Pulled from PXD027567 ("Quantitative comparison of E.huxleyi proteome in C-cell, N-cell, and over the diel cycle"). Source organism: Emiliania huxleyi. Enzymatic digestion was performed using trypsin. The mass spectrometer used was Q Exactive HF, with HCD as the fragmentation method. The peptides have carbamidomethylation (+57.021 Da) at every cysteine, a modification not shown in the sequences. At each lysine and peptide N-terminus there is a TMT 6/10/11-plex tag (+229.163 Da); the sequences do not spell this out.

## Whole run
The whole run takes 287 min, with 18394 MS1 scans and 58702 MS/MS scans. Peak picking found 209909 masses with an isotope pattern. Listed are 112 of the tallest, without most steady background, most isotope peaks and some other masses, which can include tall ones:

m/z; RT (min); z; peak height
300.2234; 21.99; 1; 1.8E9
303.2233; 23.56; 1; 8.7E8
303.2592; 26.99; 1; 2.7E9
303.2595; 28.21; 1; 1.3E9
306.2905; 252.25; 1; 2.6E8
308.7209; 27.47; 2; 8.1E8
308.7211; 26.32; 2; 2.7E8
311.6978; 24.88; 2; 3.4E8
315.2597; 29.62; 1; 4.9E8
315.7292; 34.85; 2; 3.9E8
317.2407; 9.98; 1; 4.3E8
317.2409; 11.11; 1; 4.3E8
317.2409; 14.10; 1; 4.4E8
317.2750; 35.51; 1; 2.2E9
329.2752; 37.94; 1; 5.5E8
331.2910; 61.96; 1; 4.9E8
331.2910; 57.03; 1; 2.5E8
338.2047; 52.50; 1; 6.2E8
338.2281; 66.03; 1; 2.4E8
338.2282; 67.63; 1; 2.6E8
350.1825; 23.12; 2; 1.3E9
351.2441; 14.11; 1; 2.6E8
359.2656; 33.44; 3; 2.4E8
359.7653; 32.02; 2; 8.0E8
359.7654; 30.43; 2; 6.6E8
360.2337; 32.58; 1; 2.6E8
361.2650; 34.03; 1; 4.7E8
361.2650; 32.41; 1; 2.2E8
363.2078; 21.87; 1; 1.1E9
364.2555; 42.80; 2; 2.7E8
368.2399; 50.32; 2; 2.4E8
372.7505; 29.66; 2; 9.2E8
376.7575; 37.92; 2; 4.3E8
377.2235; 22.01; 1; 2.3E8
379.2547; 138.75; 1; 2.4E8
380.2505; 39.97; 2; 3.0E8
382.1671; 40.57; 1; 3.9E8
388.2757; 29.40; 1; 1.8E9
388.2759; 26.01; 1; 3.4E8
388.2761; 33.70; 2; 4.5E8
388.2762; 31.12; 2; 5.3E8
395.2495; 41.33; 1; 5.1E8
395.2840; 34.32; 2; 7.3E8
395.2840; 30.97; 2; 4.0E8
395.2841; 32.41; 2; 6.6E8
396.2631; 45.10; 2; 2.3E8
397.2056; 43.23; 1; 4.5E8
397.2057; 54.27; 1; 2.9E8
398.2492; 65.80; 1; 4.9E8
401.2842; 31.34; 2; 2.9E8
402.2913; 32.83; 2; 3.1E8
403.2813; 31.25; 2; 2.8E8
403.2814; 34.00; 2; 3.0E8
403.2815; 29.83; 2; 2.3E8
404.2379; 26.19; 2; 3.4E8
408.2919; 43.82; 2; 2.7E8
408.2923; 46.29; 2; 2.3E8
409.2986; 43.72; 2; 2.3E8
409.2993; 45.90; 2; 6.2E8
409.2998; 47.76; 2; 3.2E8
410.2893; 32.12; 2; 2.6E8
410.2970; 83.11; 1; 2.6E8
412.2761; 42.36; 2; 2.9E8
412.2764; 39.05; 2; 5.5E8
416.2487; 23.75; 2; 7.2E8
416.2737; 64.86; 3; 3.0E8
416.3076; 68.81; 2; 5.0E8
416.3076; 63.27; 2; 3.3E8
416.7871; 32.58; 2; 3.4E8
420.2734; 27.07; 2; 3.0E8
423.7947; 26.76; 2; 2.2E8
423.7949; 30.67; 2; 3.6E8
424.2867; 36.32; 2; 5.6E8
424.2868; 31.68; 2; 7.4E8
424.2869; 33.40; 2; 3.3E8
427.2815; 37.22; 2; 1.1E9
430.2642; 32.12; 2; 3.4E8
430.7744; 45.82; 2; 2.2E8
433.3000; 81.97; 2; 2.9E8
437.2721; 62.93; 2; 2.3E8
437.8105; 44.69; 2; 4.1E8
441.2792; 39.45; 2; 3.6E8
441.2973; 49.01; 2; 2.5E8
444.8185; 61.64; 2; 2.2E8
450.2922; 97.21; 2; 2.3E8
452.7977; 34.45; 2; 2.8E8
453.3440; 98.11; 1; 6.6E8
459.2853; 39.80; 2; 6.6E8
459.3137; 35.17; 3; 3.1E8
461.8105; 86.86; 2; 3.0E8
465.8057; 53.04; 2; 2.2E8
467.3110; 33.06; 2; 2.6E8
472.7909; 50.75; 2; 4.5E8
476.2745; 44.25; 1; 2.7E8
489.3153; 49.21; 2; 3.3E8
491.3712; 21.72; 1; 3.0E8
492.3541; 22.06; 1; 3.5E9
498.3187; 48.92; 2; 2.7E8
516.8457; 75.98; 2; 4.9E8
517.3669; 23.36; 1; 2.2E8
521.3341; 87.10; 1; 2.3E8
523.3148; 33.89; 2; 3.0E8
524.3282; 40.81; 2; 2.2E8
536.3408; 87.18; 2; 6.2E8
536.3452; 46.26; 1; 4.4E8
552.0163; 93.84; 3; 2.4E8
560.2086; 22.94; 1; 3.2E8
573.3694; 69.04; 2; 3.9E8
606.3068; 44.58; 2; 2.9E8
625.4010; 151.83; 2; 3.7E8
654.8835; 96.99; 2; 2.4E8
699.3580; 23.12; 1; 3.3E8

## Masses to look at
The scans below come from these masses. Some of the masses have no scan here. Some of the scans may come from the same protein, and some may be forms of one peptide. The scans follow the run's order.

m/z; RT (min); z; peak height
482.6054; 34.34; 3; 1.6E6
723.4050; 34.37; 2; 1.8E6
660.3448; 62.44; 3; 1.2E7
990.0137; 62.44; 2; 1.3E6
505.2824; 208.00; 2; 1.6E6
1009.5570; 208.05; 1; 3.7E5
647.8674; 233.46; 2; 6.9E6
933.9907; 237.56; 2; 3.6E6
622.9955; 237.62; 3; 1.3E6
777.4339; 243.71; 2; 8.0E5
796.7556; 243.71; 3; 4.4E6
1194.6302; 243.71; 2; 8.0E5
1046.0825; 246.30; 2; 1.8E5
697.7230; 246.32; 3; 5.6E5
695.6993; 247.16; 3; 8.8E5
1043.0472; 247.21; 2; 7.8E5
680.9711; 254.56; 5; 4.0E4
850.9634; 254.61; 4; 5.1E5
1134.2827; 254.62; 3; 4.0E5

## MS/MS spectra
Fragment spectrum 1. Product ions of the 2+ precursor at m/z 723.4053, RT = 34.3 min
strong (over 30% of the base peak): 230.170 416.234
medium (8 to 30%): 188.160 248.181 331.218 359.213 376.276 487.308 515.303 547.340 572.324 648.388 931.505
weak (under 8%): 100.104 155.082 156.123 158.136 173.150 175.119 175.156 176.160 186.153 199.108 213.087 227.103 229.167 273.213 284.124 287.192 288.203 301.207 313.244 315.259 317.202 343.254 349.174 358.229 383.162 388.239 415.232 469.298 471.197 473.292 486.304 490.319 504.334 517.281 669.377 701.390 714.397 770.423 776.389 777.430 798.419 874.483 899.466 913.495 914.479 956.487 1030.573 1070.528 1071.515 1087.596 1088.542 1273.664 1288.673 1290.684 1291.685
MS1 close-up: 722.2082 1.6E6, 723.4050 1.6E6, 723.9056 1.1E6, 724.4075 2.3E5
Identified fragments: 376.276: y1 | 490.319: y2 | 547.340: y3 | 648.388: y4 | 777.430: y5 | 874.483: y6 | 931.505: y7 | 1030.573: y8 | 1087.596: y9 | 359.213: b1 | 416.234: b2 | 515.303: b3 | 572.324: b4 | 669.377: b5 | 798.419: b6 | 899.466: b7 | 956.487: b8 | 1070.528: b9 | 473.292: y2-NH3 | 913.495: y7-H2O | 914.479: y7-NH3 | 331.218: a1 | 388.239: a2 | 487.308: a3 | 770.423: a6 | 714.397: precursor-H2O++ | 155.082: GP internal | 199.108: PE-CO internal | 227.103: PE internal | 284.124: GPE internal | 230.170: intact tag
Match: EGVGPETGNK
P(correct): 99%
Source protein: Light harvesting protein (Lhcf58, R1DMQ2)

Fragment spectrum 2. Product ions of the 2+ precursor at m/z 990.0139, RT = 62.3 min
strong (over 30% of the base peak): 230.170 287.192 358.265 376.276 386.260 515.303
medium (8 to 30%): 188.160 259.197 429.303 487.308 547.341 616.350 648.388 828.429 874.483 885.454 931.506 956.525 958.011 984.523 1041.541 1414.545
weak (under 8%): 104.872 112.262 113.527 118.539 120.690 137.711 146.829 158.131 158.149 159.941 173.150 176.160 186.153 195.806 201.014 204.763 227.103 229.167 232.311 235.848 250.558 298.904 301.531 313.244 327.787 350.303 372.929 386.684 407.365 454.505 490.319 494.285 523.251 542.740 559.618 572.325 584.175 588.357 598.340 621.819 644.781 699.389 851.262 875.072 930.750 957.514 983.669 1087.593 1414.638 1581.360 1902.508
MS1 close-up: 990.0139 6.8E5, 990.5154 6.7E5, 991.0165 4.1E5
Relative to scan 1, the neutral mass is about 533.22 Da heavier. The peaks in common include that scan's y1, y2, y3, y4, y6, y7 and y9.
Identified fragments: 376.276: y1 | 490.319: y2 | 547.341: y3 | 648.388: y4 | 874.483: y6 | 931.506: y7 | 1087.593: y9 | 287.192: b1 | 386.260: b2 | 515.303: b3 | 616.350: b4 | 598.340: b4-H2O | 699.389: b5-CH4SO | 828.429: b6-CH4SO | 885.454: b7-CH4SO | 984.523: b8-CH4SO | 1041.541: b9-CH4SO | 259.197: a1 | 358.265: a2 | 487.308: a3 | 588.357: a4 | 958.011: precursor-CH4SO++ | 227.103: PE internal | 230.170: intact tag
Match: GVETM[Oxidation]EGVGPETGNK
P(correct): 99%
Source protein: Light harvesting protein (Lhcf58, R1DMQ2)

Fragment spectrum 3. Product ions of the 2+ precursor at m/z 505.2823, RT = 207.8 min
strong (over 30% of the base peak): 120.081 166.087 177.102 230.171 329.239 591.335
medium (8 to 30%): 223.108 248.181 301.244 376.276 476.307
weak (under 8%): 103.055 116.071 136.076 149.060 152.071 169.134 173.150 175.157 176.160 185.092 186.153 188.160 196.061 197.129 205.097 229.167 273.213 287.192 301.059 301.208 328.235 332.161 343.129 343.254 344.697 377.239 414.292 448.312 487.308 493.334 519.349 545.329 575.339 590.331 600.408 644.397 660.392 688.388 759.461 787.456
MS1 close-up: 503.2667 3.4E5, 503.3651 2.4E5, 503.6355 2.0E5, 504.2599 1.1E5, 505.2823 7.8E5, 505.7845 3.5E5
Identified fragments: 166.087: y1 | 223.108: y2 | 329.239: b1 | 476.307: b2 | 591.335: b3 | 688.388: b4 | 787.456: b5 | 205.097: y2-H2O | 301.244: a1 | 448.312: a2 | 660.392: a4 | 759.461: a5 | 169.134: PV-CO internal | 197.129: PV internal | 120.081: imm. F | 230.171: intact tag
Match: VFDPVGF
P(correct): 98%
Source protein: Light harvesting protein (Lhcf58, R1DMQ2)

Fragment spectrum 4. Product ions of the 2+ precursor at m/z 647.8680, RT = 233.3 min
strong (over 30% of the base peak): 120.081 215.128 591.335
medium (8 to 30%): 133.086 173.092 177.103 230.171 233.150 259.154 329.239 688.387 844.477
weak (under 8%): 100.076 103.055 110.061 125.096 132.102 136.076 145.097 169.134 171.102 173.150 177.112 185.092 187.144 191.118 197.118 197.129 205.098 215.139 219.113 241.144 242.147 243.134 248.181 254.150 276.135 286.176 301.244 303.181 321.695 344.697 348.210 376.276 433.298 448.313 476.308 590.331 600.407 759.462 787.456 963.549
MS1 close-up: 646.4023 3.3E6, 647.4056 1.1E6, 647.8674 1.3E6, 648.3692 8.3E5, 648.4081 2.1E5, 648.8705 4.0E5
Against scan 3, the neutral mass is about 285.17 Da heavier. Recurring here: scan 3's b1, b2, b3, b4 and b5.
Identified fragments: 132.102: y1 | 233.150: y2 | 329.239: b1 | 476.308: b2 | 591.335: b3 | 688.387: b4 | 787.456: b5 | 844.477: b6 | 215.139: y2-H2O | 286.176: y3-H2O | 301.244: a1 | 448.313: a2 | 759.462: a5 | 145.097: AT-CO internal | 169.134: PV-CO internal | 173.092: AT internal | 177.103: GF-CO internal | 191.118: FA-CO internal | 197.129: PV internal | 205.098: GF internal | 219.113: FA internal | 254.150: PVG internal | 276.135: GFA internal | 120.081: imm. F | 230.171: intact tag
Match: VFDPVGFATL
P(correct): 99%
Source protein: Light harvesting protein (Lhcf58, R1DMQ2)

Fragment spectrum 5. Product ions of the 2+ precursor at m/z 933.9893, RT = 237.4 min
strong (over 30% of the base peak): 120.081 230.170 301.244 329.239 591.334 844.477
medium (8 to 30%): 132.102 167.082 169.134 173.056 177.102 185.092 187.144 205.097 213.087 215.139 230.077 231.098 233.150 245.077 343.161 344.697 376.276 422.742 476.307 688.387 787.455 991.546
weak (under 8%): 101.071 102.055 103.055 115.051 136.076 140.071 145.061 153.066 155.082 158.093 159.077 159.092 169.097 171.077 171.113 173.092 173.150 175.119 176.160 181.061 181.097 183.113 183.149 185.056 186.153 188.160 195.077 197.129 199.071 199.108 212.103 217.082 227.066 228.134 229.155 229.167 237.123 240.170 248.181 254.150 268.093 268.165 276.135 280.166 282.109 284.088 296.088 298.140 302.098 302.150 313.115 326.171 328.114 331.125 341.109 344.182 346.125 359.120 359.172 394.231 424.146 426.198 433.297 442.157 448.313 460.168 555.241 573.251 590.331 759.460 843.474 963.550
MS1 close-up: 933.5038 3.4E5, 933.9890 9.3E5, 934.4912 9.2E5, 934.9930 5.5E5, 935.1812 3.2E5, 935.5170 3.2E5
Relative to scan 4, the neutral mass is about 572.24 Da heavier. The peaks in common include that scan's b1, b2, b3, b4, b5, b6, y1 and y2.
Identified fragments: 132.102: y1 | 233.150: y2 | 329.239: b1 | 476.307: b2 | 591.334: b3 | 688.387: b4 | 787.455: b5 | 844.477: b6 | 991.546: b7 | 215.139: y2-H2O | 344.182: y3-H2O | 573.251: y6-H2O | 301.244: a1 | 448.313: a2 | 759.460: a5 | 963.550: a7 | 228.134: LGG internal | 230.077: GGD internal | 254.150: PVG internal | 276.135: GFA internal | 284.088: GDE-H2O internal | 302.098: GDE internal | 328.114: DET-H2O internal | 343.161: LGGD internal | 346.125: DET internal | 359.120: GGDE internal | 102.055: imm. E | 120.081: imm. F | 230.170: intact tag
Match: VFDPVGFATLGGDETL
P(correct): 99%
Source protein: Light harvesting protein (Lhcf58, R1DMQ2)

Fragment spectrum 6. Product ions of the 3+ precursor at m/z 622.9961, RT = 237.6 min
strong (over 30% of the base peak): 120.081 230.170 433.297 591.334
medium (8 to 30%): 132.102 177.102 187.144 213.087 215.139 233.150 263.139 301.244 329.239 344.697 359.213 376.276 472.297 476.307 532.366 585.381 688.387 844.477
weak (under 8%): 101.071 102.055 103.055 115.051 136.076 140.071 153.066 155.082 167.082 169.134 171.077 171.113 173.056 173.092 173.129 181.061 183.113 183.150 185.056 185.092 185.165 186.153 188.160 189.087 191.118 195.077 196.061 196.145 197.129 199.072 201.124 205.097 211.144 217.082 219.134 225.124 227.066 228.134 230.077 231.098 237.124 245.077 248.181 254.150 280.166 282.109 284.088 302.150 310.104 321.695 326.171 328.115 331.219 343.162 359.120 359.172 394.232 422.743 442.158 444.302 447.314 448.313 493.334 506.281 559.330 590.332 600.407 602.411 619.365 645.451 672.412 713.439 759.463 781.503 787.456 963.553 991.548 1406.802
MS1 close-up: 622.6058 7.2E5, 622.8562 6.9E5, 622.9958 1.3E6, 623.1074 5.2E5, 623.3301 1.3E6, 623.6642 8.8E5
Same neutral mass as scan 5, at another charge and at about the same time. Shared peaks include scan 5's b2, b3, b4, b5, b6, b7, y1 and y2.
Identified fragments: 132.102: y1 | 233.150: y2 | 329.239: b1 | 476.307: b2 | 591.334: b3 | 688.387: b4 | 787.456: b5 | 844.477: b6 | 991.548: b7 | 215.139: y2-H2O | 301.244: a1 | 448.313: a2 | 759.463: a5 | 963.553: a7 | 228.134: LGG internal | 230.077: GGD internal | 254.150: PVG internal | 343.162: LGGD internal | 359.120: GGDE internal | 102.055: imm. E | 120.081: imm. F | 230.170: intact tag
Match: VFDPVGFATLGGDETL
P(correct): 99%
Source protein: Light harvesting protein (Lhcf58, R1DMQ2)

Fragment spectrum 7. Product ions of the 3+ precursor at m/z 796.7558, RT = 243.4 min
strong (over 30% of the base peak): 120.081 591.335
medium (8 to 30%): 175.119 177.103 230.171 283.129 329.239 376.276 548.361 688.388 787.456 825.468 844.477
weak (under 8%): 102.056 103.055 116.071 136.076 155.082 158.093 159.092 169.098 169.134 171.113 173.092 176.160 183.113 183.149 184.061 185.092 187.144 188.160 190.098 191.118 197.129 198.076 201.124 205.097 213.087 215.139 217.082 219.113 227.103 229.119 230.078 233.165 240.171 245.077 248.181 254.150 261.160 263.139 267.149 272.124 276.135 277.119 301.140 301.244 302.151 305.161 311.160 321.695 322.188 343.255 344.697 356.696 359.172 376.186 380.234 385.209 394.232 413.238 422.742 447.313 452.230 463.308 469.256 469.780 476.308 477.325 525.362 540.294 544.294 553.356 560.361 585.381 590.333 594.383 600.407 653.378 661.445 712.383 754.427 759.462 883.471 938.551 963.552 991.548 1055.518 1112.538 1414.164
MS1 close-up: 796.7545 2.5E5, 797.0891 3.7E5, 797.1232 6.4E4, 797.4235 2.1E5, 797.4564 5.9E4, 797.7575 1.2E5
Relative to scan 6, the neutral mass is about 521.28 Da heavier. Shared peaks include scan 6's b1, b2, b3, b4, b5, b6 and b7. Moved by the same mass: that scan's y1 to 653.378 (y5 here), y2 to 754.427 (y6 here).
Identified fragments: 175.119: y1 | 322.188: y2 | 469.256: y3 | 540.294: y4 | 653.378: y5 | 754.427: y6 | 883.471: y7 | 1055.518: y9 | 1112.538: y10 | 329.239: b1 | 476.308: b2 | 591.335: b3 | 688.388: b4 | 787.456: b5 | 844.477: b6 | 991.548: b7 | 158.093: y1-NH3 | 305.161: y2-NH3 | 452.230: y3-NH3 | 301.244: a1 | 759.462: a5 | 963.552: a7 | 155.082: AT-H2O internal | 169.134: PV-CO internal | 171.113: LG internal | 173.092: AT internal | 177.103: GF-CO internal | 185.092: DP-CO internal | 187.144: TL-CO internal | 191.118: FA-CO internal | 197.129: PV internal | 205.097: GF internal | 213.087: DP internal | 215.139: TL internal | 217.082: DE-CO internal | 219.113: FA internal | 230.078: GGD internal | 245.077: DE internal | 254.150: PVG internal | 276.135: GFA internal | 102.056: imm. E | 120.081: imm. F | 230.171: intact tag
Match: VFDPVGFATLGGDETLAFFR
P(correct): 99%
Source protein: Light harvesting protein (Lhcf58, R1DMQ2)

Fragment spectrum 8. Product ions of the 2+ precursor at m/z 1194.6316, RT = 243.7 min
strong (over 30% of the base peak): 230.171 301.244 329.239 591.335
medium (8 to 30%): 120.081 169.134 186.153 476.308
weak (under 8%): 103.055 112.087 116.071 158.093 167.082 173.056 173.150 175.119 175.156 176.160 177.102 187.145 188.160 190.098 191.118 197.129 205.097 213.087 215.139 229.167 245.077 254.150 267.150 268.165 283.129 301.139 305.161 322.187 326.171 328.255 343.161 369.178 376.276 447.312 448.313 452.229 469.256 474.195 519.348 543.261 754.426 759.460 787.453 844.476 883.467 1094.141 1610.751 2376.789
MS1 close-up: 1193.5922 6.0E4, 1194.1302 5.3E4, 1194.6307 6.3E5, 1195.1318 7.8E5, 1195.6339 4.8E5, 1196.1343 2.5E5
Same neutral mass as scan 7, at another charge and at about the same time. Shared peaks include scan 7's b3, b5, b6, y1, y2, y3, y6 and y7.
Identified fragments: 175.119: y1 | 322.187: y2 | 469.256: y3 | 754.426: y6 | 883.467: y7 | 329.239: b1 | 476.308: b2 | 591.335: b3 | 787.453: b5 | 844.476: b6 | 158.093: y1-NH3 | 305.161: y2-NH3 | 452.229: y3-NH3 | 301.244: a1 | 448.313: a2 | 759.460: a5 | 169.134: PV-CO internal | 173.056: GD internal | 177.102: GF-CO internal | 187.145: TL-CO internal | 197.129: PV internal | 205.097: GF internal | 213.087: DP internal | 215.139: TL internal | 245.077: DE internal | 254.150: PVG internal | 343.161: LGGD internal | 369.178: DPVG internal | 112.087: imm. R-NH3 | 120.081: imm. F | 230.171: intact tag
Match: VFDPVGFATLGGDETLAFFR
P(correct): 99%
Source protein: Light harvesting protein (Lhcf58, R1DMQ2)

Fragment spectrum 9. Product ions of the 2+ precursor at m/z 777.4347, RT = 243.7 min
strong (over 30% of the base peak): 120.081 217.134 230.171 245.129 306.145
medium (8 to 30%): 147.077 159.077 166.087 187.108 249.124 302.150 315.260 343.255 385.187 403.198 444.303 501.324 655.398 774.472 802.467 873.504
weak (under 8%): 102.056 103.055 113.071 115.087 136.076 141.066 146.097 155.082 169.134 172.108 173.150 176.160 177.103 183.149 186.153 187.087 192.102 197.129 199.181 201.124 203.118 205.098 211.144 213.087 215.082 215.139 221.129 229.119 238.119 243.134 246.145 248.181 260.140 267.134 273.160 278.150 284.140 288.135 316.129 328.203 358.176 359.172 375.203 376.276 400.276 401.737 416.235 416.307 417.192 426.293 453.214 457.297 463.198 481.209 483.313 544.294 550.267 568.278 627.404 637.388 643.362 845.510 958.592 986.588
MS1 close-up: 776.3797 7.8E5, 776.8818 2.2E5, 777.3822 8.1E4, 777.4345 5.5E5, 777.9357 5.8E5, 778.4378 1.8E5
Identified fragments: 166.087: y1 | 267.134: y2 | 568.278: y5 | 343.255: b1 | 444.303: b2 | 501.324: b3 | 655.398: b5 | 802.467: b6 | 873.504: b7 | 986.588: b8 | 249.124: y2-H2O | 306.145: y3-H2O | 453.214: y4-H2O | 550.267: y5-H2O | 426.293: b2-H2O | 483.313: b3-H2O | 637.388: b5-H2O | 315.260: a1 | 416.307: a2 | 627.404: a5 | 774.472: a6 | 845.510: a7 | 958.592: a8 | 302.150: PGF internal | 359.172: GPGF internal | 403.198: PFGT internal | 120.081: imm. F | 230.171: intact tag
Match: LTGPGFALPFGTF
P(correct): 99%
Source protein: Light harvesting protein (Lhcf58, R1DMQ2)

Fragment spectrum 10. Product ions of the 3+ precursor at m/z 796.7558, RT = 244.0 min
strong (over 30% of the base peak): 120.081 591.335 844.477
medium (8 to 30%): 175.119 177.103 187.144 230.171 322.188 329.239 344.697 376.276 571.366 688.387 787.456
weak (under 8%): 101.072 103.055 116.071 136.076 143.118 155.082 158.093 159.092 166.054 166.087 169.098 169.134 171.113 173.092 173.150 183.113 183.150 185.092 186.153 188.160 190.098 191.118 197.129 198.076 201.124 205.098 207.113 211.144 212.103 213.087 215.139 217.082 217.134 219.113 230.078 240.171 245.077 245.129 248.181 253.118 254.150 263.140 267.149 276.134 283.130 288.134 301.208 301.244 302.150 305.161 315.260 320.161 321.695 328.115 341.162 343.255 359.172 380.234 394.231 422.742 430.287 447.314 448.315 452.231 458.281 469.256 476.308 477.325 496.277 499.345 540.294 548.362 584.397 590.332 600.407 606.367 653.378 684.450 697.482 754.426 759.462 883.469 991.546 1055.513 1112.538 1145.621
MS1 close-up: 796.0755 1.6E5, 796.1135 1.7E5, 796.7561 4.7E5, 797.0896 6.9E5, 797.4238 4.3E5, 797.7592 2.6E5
Same precursor as scan 7. Recurring here: that scan's y2, y3, y4, y5, y6, y7, y9 and y10.
Identified fragments: 175.119: y1 | 322.188: y2 | 469.256: y3 | 540.294: y4 | 653.378: y5 | 754.426: y6 | 883.469: y7 | 1055.513: y9 | 1112.538: y10 | 329.239: b1 | 476.308: b2 | 591.335: b3 | 688.387: b4 | 787.456: b5 | 844.477: b6 | 991.546: b7 | 158.093: y1-NH3 | 305.161: y2-NH3 | 452.231: y3-NH3 | 1145.621: b9-H2O | 301.244: a1 | 448.315: a2 | 759.462: a5 | 143.118: LG-CO internal | 155.082: AT-H2O internal | 169.134: PV-CO internal | 171.113: LG internal | 173.092: AT internal | 177.103: GF-CO internal | 185.092: DP-CO internal | 187.144: TL-CO internal | 191.118: FA-CO internal | 197.129: PV internal | 205.098: GF internal | 213.087: DP internal | 215.139: TL internal | 217.082: DE-CO internal | 219.113: FA internal | 230.078: GGD internal | 245.077: DE internal | 254.150: PVG internal | 276.134: GFA internal | 302.150: FAT-H2O internal | 320.161: FAT internal | 120.081: imm. F | 230.171: intact tag
Match: VFDPVGFATLGGDETLAFFR
P(correct): 99%
Source protein: Light harvesting protein (Lhcf58, R1DMQ2)

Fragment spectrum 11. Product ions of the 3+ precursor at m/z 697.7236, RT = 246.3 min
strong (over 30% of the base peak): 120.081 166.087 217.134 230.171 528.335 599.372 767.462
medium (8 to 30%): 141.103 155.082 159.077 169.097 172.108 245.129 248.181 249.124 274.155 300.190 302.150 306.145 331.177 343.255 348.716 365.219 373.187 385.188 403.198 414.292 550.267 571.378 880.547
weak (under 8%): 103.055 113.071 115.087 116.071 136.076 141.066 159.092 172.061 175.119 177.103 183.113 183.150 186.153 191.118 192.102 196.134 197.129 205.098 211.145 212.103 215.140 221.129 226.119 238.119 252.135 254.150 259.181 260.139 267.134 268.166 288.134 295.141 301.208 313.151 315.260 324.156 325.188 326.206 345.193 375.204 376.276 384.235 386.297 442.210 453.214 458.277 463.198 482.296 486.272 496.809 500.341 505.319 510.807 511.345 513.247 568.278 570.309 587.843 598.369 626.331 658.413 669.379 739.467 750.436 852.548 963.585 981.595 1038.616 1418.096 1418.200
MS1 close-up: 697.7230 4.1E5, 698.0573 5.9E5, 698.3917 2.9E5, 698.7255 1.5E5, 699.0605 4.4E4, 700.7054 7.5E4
Against scan 9, the neutral mass is about 537.29 Da heavier. Recurring here: that scan's b1, y1, y2 and y5. Shifted by that mass: scan 9's b2 to 981.595 (b8 here), b3 to 1038.616 (b9 here).
Identified fragments: 166.087: y1 | 267.134: y2 | 324.156: y3 | 568.278: y5 | 343.255: b1 | 414.292: b2 | 528.335: b3 | 599.372: b4 | 767.462: b6 | 880.547: b7 | 981.595: b8 | 1038.616: b9 | 249.124: y2-H2O | 306.145: y3-H2O | 453.214: y4-H2O | 550.267: y5-H2O | 750.436: b6-NH3 | 963.585: b8-H2O | 315.260: a1 | 386.297: a2 | 500.341: a3 | 571.378: a4 | 739.467: a6 | 852.548: a7 | 141.066: TG-H2O internal | 141.103: AP-CO internal | 155.082: GP internal | 159.077: TG internal | 169.097: AP internal | 177.103: GF-CO internal | 183.150: LP-CO internal | 197.129: LT-H2O internal | 205.098: GF internal | 211.145: LP internal | 212.103: GPG internal | 215.140: LT internal | 217.134: PF-CO internal | 245.129: PF internal | 302.150: PGF internal | 313.151: TGPG internal | 373.187: PGFA internal | 403.198: PFGT internal | 486.272: PGFAL internal | 120.081: imm. F | 230.171: intact tag
Match: LANAPALTGPGFALPFGTF
P(correct): 99%
Source protein: Light harvesting protein (Lhcf58, R1DMQ2)

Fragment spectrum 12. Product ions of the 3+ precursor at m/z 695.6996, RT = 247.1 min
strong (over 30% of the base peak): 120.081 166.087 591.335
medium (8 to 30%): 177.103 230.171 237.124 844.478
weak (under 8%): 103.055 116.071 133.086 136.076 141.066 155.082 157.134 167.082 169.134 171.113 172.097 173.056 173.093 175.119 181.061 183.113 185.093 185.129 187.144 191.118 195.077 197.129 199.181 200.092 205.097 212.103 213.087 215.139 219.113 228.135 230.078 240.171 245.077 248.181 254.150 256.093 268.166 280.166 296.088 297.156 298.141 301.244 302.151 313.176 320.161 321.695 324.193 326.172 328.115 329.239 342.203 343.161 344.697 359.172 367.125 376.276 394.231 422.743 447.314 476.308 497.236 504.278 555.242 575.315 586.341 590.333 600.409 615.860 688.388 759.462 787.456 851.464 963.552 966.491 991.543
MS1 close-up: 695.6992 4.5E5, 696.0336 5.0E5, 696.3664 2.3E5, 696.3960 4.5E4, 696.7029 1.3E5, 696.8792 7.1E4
Against scan 6, this peptide measures about 218.11 Da heavier. Shared peaks include that scan's b1, b2, b3, b4, b5, b6 and b7.
Identified fragments: 166.087: y1 | 237.124: y2 | 329.239: b1 | 476.308: b2 | 591.335: b3 | 688.388: b4 | 787.456: b5 | 844.478: b6 | 991.543: b7 | 219.113: y2-H2O | 301.244: a1 | 759.462: a5 | 963.552: a7 | 155.082: AT-H2O internal | 157.134: LA-CO internal | 169.134: PV-CO internal | 171.113: LG internal | 173.056: GD internal | 173.093: AT internal | 177.103: GF-CO internal | 185.093: DP-CO internal | 185.129: LA internal | 187.144: TL-CO internal | 197.129: PV internal | 205.097: GF internal | 213.087: DP internal | 215.139: TL internal | 228.135: LGG internal | 230.078: GGD internal | 245.077: DE internal | 254.150: PVG internal | 302.151: FAT-H2O internal | 320.161: FAT internal | 343.161: LGGD internal | 120.081: imm. F | 230.171: intact tag
Match: VFDPVGFATLGGDETLAF
P(correct): 99%
Source protein: Light harvesting protein (Lhcf58, R1DMQ2)

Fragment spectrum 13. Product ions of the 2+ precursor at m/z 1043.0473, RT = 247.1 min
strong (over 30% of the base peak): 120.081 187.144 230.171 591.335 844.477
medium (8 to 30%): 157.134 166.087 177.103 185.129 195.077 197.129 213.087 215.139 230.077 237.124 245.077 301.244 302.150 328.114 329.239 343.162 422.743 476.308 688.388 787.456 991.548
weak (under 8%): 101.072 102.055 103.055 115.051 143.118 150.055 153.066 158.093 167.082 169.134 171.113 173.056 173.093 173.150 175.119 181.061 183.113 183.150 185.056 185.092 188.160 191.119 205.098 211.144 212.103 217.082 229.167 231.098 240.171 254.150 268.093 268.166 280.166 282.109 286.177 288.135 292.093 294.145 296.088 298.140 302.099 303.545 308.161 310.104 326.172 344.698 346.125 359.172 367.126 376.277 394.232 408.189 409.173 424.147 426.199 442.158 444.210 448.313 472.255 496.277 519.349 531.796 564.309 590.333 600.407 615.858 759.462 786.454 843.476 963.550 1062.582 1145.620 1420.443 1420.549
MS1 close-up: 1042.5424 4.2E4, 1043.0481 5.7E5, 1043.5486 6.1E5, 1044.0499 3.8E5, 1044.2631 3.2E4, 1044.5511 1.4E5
The same neutral mass as scan 12, at another charge and at about the same time. Shared peaks include that scan's b2, b3, b4, b5, b6, b7, y1 and y2.
Identified fragments: 166.087: y1 | 237.124: y2 | 329.239: b1 | 476.308: b2 | 591.335: b3 | 688.388: b4 | 787.456: b5 | 844.477: b6 | 991.548: b7 | 1062.582: b8 | 1145.620: b9-H2O | 301.244: a1 | 448.313: a2 | 759.462: a5 | 963.550: a7 | 115.051: GG internal | 143.118: LG-CO internal | 157.134: LA-CO internal | 169.134: PV-CO internal | 171.113: LG internal | 173.056: GD internal | 173.093: AT internal | 177.103: GF-CO internal | 185.092: DP-CO internal | 185.129: LA internal | 187.144: TL-CO internal | 197.129: PV internal | 205.098: GF internal | 213.087: DP internal | 215.139: TL internal | 217.082: DE-CO internal | 230.077: GGD internal | 231.098: ET internal | 245.077: DE internal | 254.150: PVG internal | 268.166: ATL-H2O internal | 286.177: ATL internal | 302.099: GDE internal | 328.114: DET-H2O internal | 343.162: LGGD internal | 346.125: DET internal | 472.255: PVGFA internal | 102.055: imm. E | 120.081: imm. F | 230.171: intact tag
Match: VFDPVGFATLGGDETLAF
P(correct): 99%
Source protein: Light harvesting protein (Lhcf58, R1DMQ2)

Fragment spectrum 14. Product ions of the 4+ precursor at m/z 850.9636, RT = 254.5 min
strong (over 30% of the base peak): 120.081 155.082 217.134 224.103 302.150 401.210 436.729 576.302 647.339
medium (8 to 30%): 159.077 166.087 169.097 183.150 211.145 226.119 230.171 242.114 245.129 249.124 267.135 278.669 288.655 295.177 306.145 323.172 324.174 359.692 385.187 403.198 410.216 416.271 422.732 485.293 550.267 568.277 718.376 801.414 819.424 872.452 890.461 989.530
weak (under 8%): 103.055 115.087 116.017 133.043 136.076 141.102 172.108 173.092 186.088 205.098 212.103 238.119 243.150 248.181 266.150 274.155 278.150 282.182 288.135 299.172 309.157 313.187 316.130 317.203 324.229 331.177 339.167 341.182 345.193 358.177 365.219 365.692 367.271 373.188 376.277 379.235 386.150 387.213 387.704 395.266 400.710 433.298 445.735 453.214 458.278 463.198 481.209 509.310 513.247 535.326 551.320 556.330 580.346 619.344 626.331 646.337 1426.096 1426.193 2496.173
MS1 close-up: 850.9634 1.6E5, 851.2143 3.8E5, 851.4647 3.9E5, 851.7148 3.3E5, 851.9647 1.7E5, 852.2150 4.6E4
Relative to scan 11, the neutral mass is about 1309.68 Da heavier. The peaks in common include scan 11's y1, y2 and y5.
Identified fragments: 166.087: y1 | 267.135: y2 | 568.277: y5 | 317.203: b1 | 416.271: b2 | 576.302: b3 | 647.339: b4 | 718.376: b5 | 819.424: b6 | 890.461: b7 | 989.530: b8 | 249.124: y2-H2O | 306.145: y3-H2O | 453.214: y4-H2O | 550.267: y5-H2O | 801.414: b6-H2O | 872.452: b7-H2O | 619.344: a4 | 212.103: GPG internal | 224.103: PGS-H2O internal | 242.114: PGS internal | 282.182: PAL internal | 299.172: LAN internal | 302.150: PGF internal | 324.229: PLL internal | 341.182: VPGS internal | 373.188: PGFA internal | 395.266: PLLA internal | 403.198: PFGT internal | 509.310: PLLAN internal | 551.320: PGSVPL internal | 580.346: PLLANA internal | 120.081: imm. F | 133.043: imm. C(cam) | 230.171: intact tag
Match: SVCAATAVPGSVPLLANAPALTGPGFALPFGTF
P(correct): 90%
Source protein: Light harvesting protein (Lhcf58, R1DMQ2)

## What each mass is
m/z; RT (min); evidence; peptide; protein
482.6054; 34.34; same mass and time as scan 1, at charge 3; EGVGPETGNK; Lhcf58
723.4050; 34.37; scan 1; EGVGPETGNK; Lhcf58
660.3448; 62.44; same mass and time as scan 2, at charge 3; GVETM[Oxidation]EGVGPETGNK; Lhcf58
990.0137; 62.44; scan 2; GVETM[Oxidation]EGVGPETGNK; Lhcf58
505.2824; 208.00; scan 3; VFDPVGF; Lhcf58
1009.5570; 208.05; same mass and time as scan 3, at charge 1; VFDPVGF; Lhcf58
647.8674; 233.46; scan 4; VFDPVGFATL; Lhcf58
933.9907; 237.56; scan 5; VFDPVGFATLGGDETL; Lhcf58
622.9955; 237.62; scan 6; VFDPVGFATLGGDETL; Lhcf58
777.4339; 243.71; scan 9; LTGPGFALPFGTF; Lhcf58
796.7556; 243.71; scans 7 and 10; VFDPVGFATLGGDETLAFFR; Lhcf58
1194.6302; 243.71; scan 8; VFDPVGFATLGGDETLAFFR; Lhcf58
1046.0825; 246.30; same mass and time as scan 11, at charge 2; LANAPALTGPGFALPFGTF; Lhcf58
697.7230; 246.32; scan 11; LANAPALTGPGFALPFGTF; Lhcf58
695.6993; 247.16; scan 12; VFDPVGFATLGGDETLAF; Lhcf58
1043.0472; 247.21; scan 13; VFDPVGFATLGGDETLAF; Lhcf58
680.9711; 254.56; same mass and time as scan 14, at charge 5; SVCAATAVPGSVPLLANAPALTGPGFALPFGTF; Lhcf58
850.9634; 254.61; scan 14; SVCAATAVPGSVPLLANAPALTGPGFALPFGTF; Lhcf58
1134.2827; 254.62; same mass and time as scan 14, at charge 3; SVCAATAVPGSVPLLANAPALTGPGFALPFGTF; Lhcf58

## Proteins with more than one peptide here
- Scans 1, 2, 3, 4, 5, 6, 7, 8, 9, 10, 11, 12, 13 and 14: 10 peptides of Light harvesting protein (Lhcf58, R1DMQ2). These scans cover residues 14-48 and 179-211 of its 211 residues.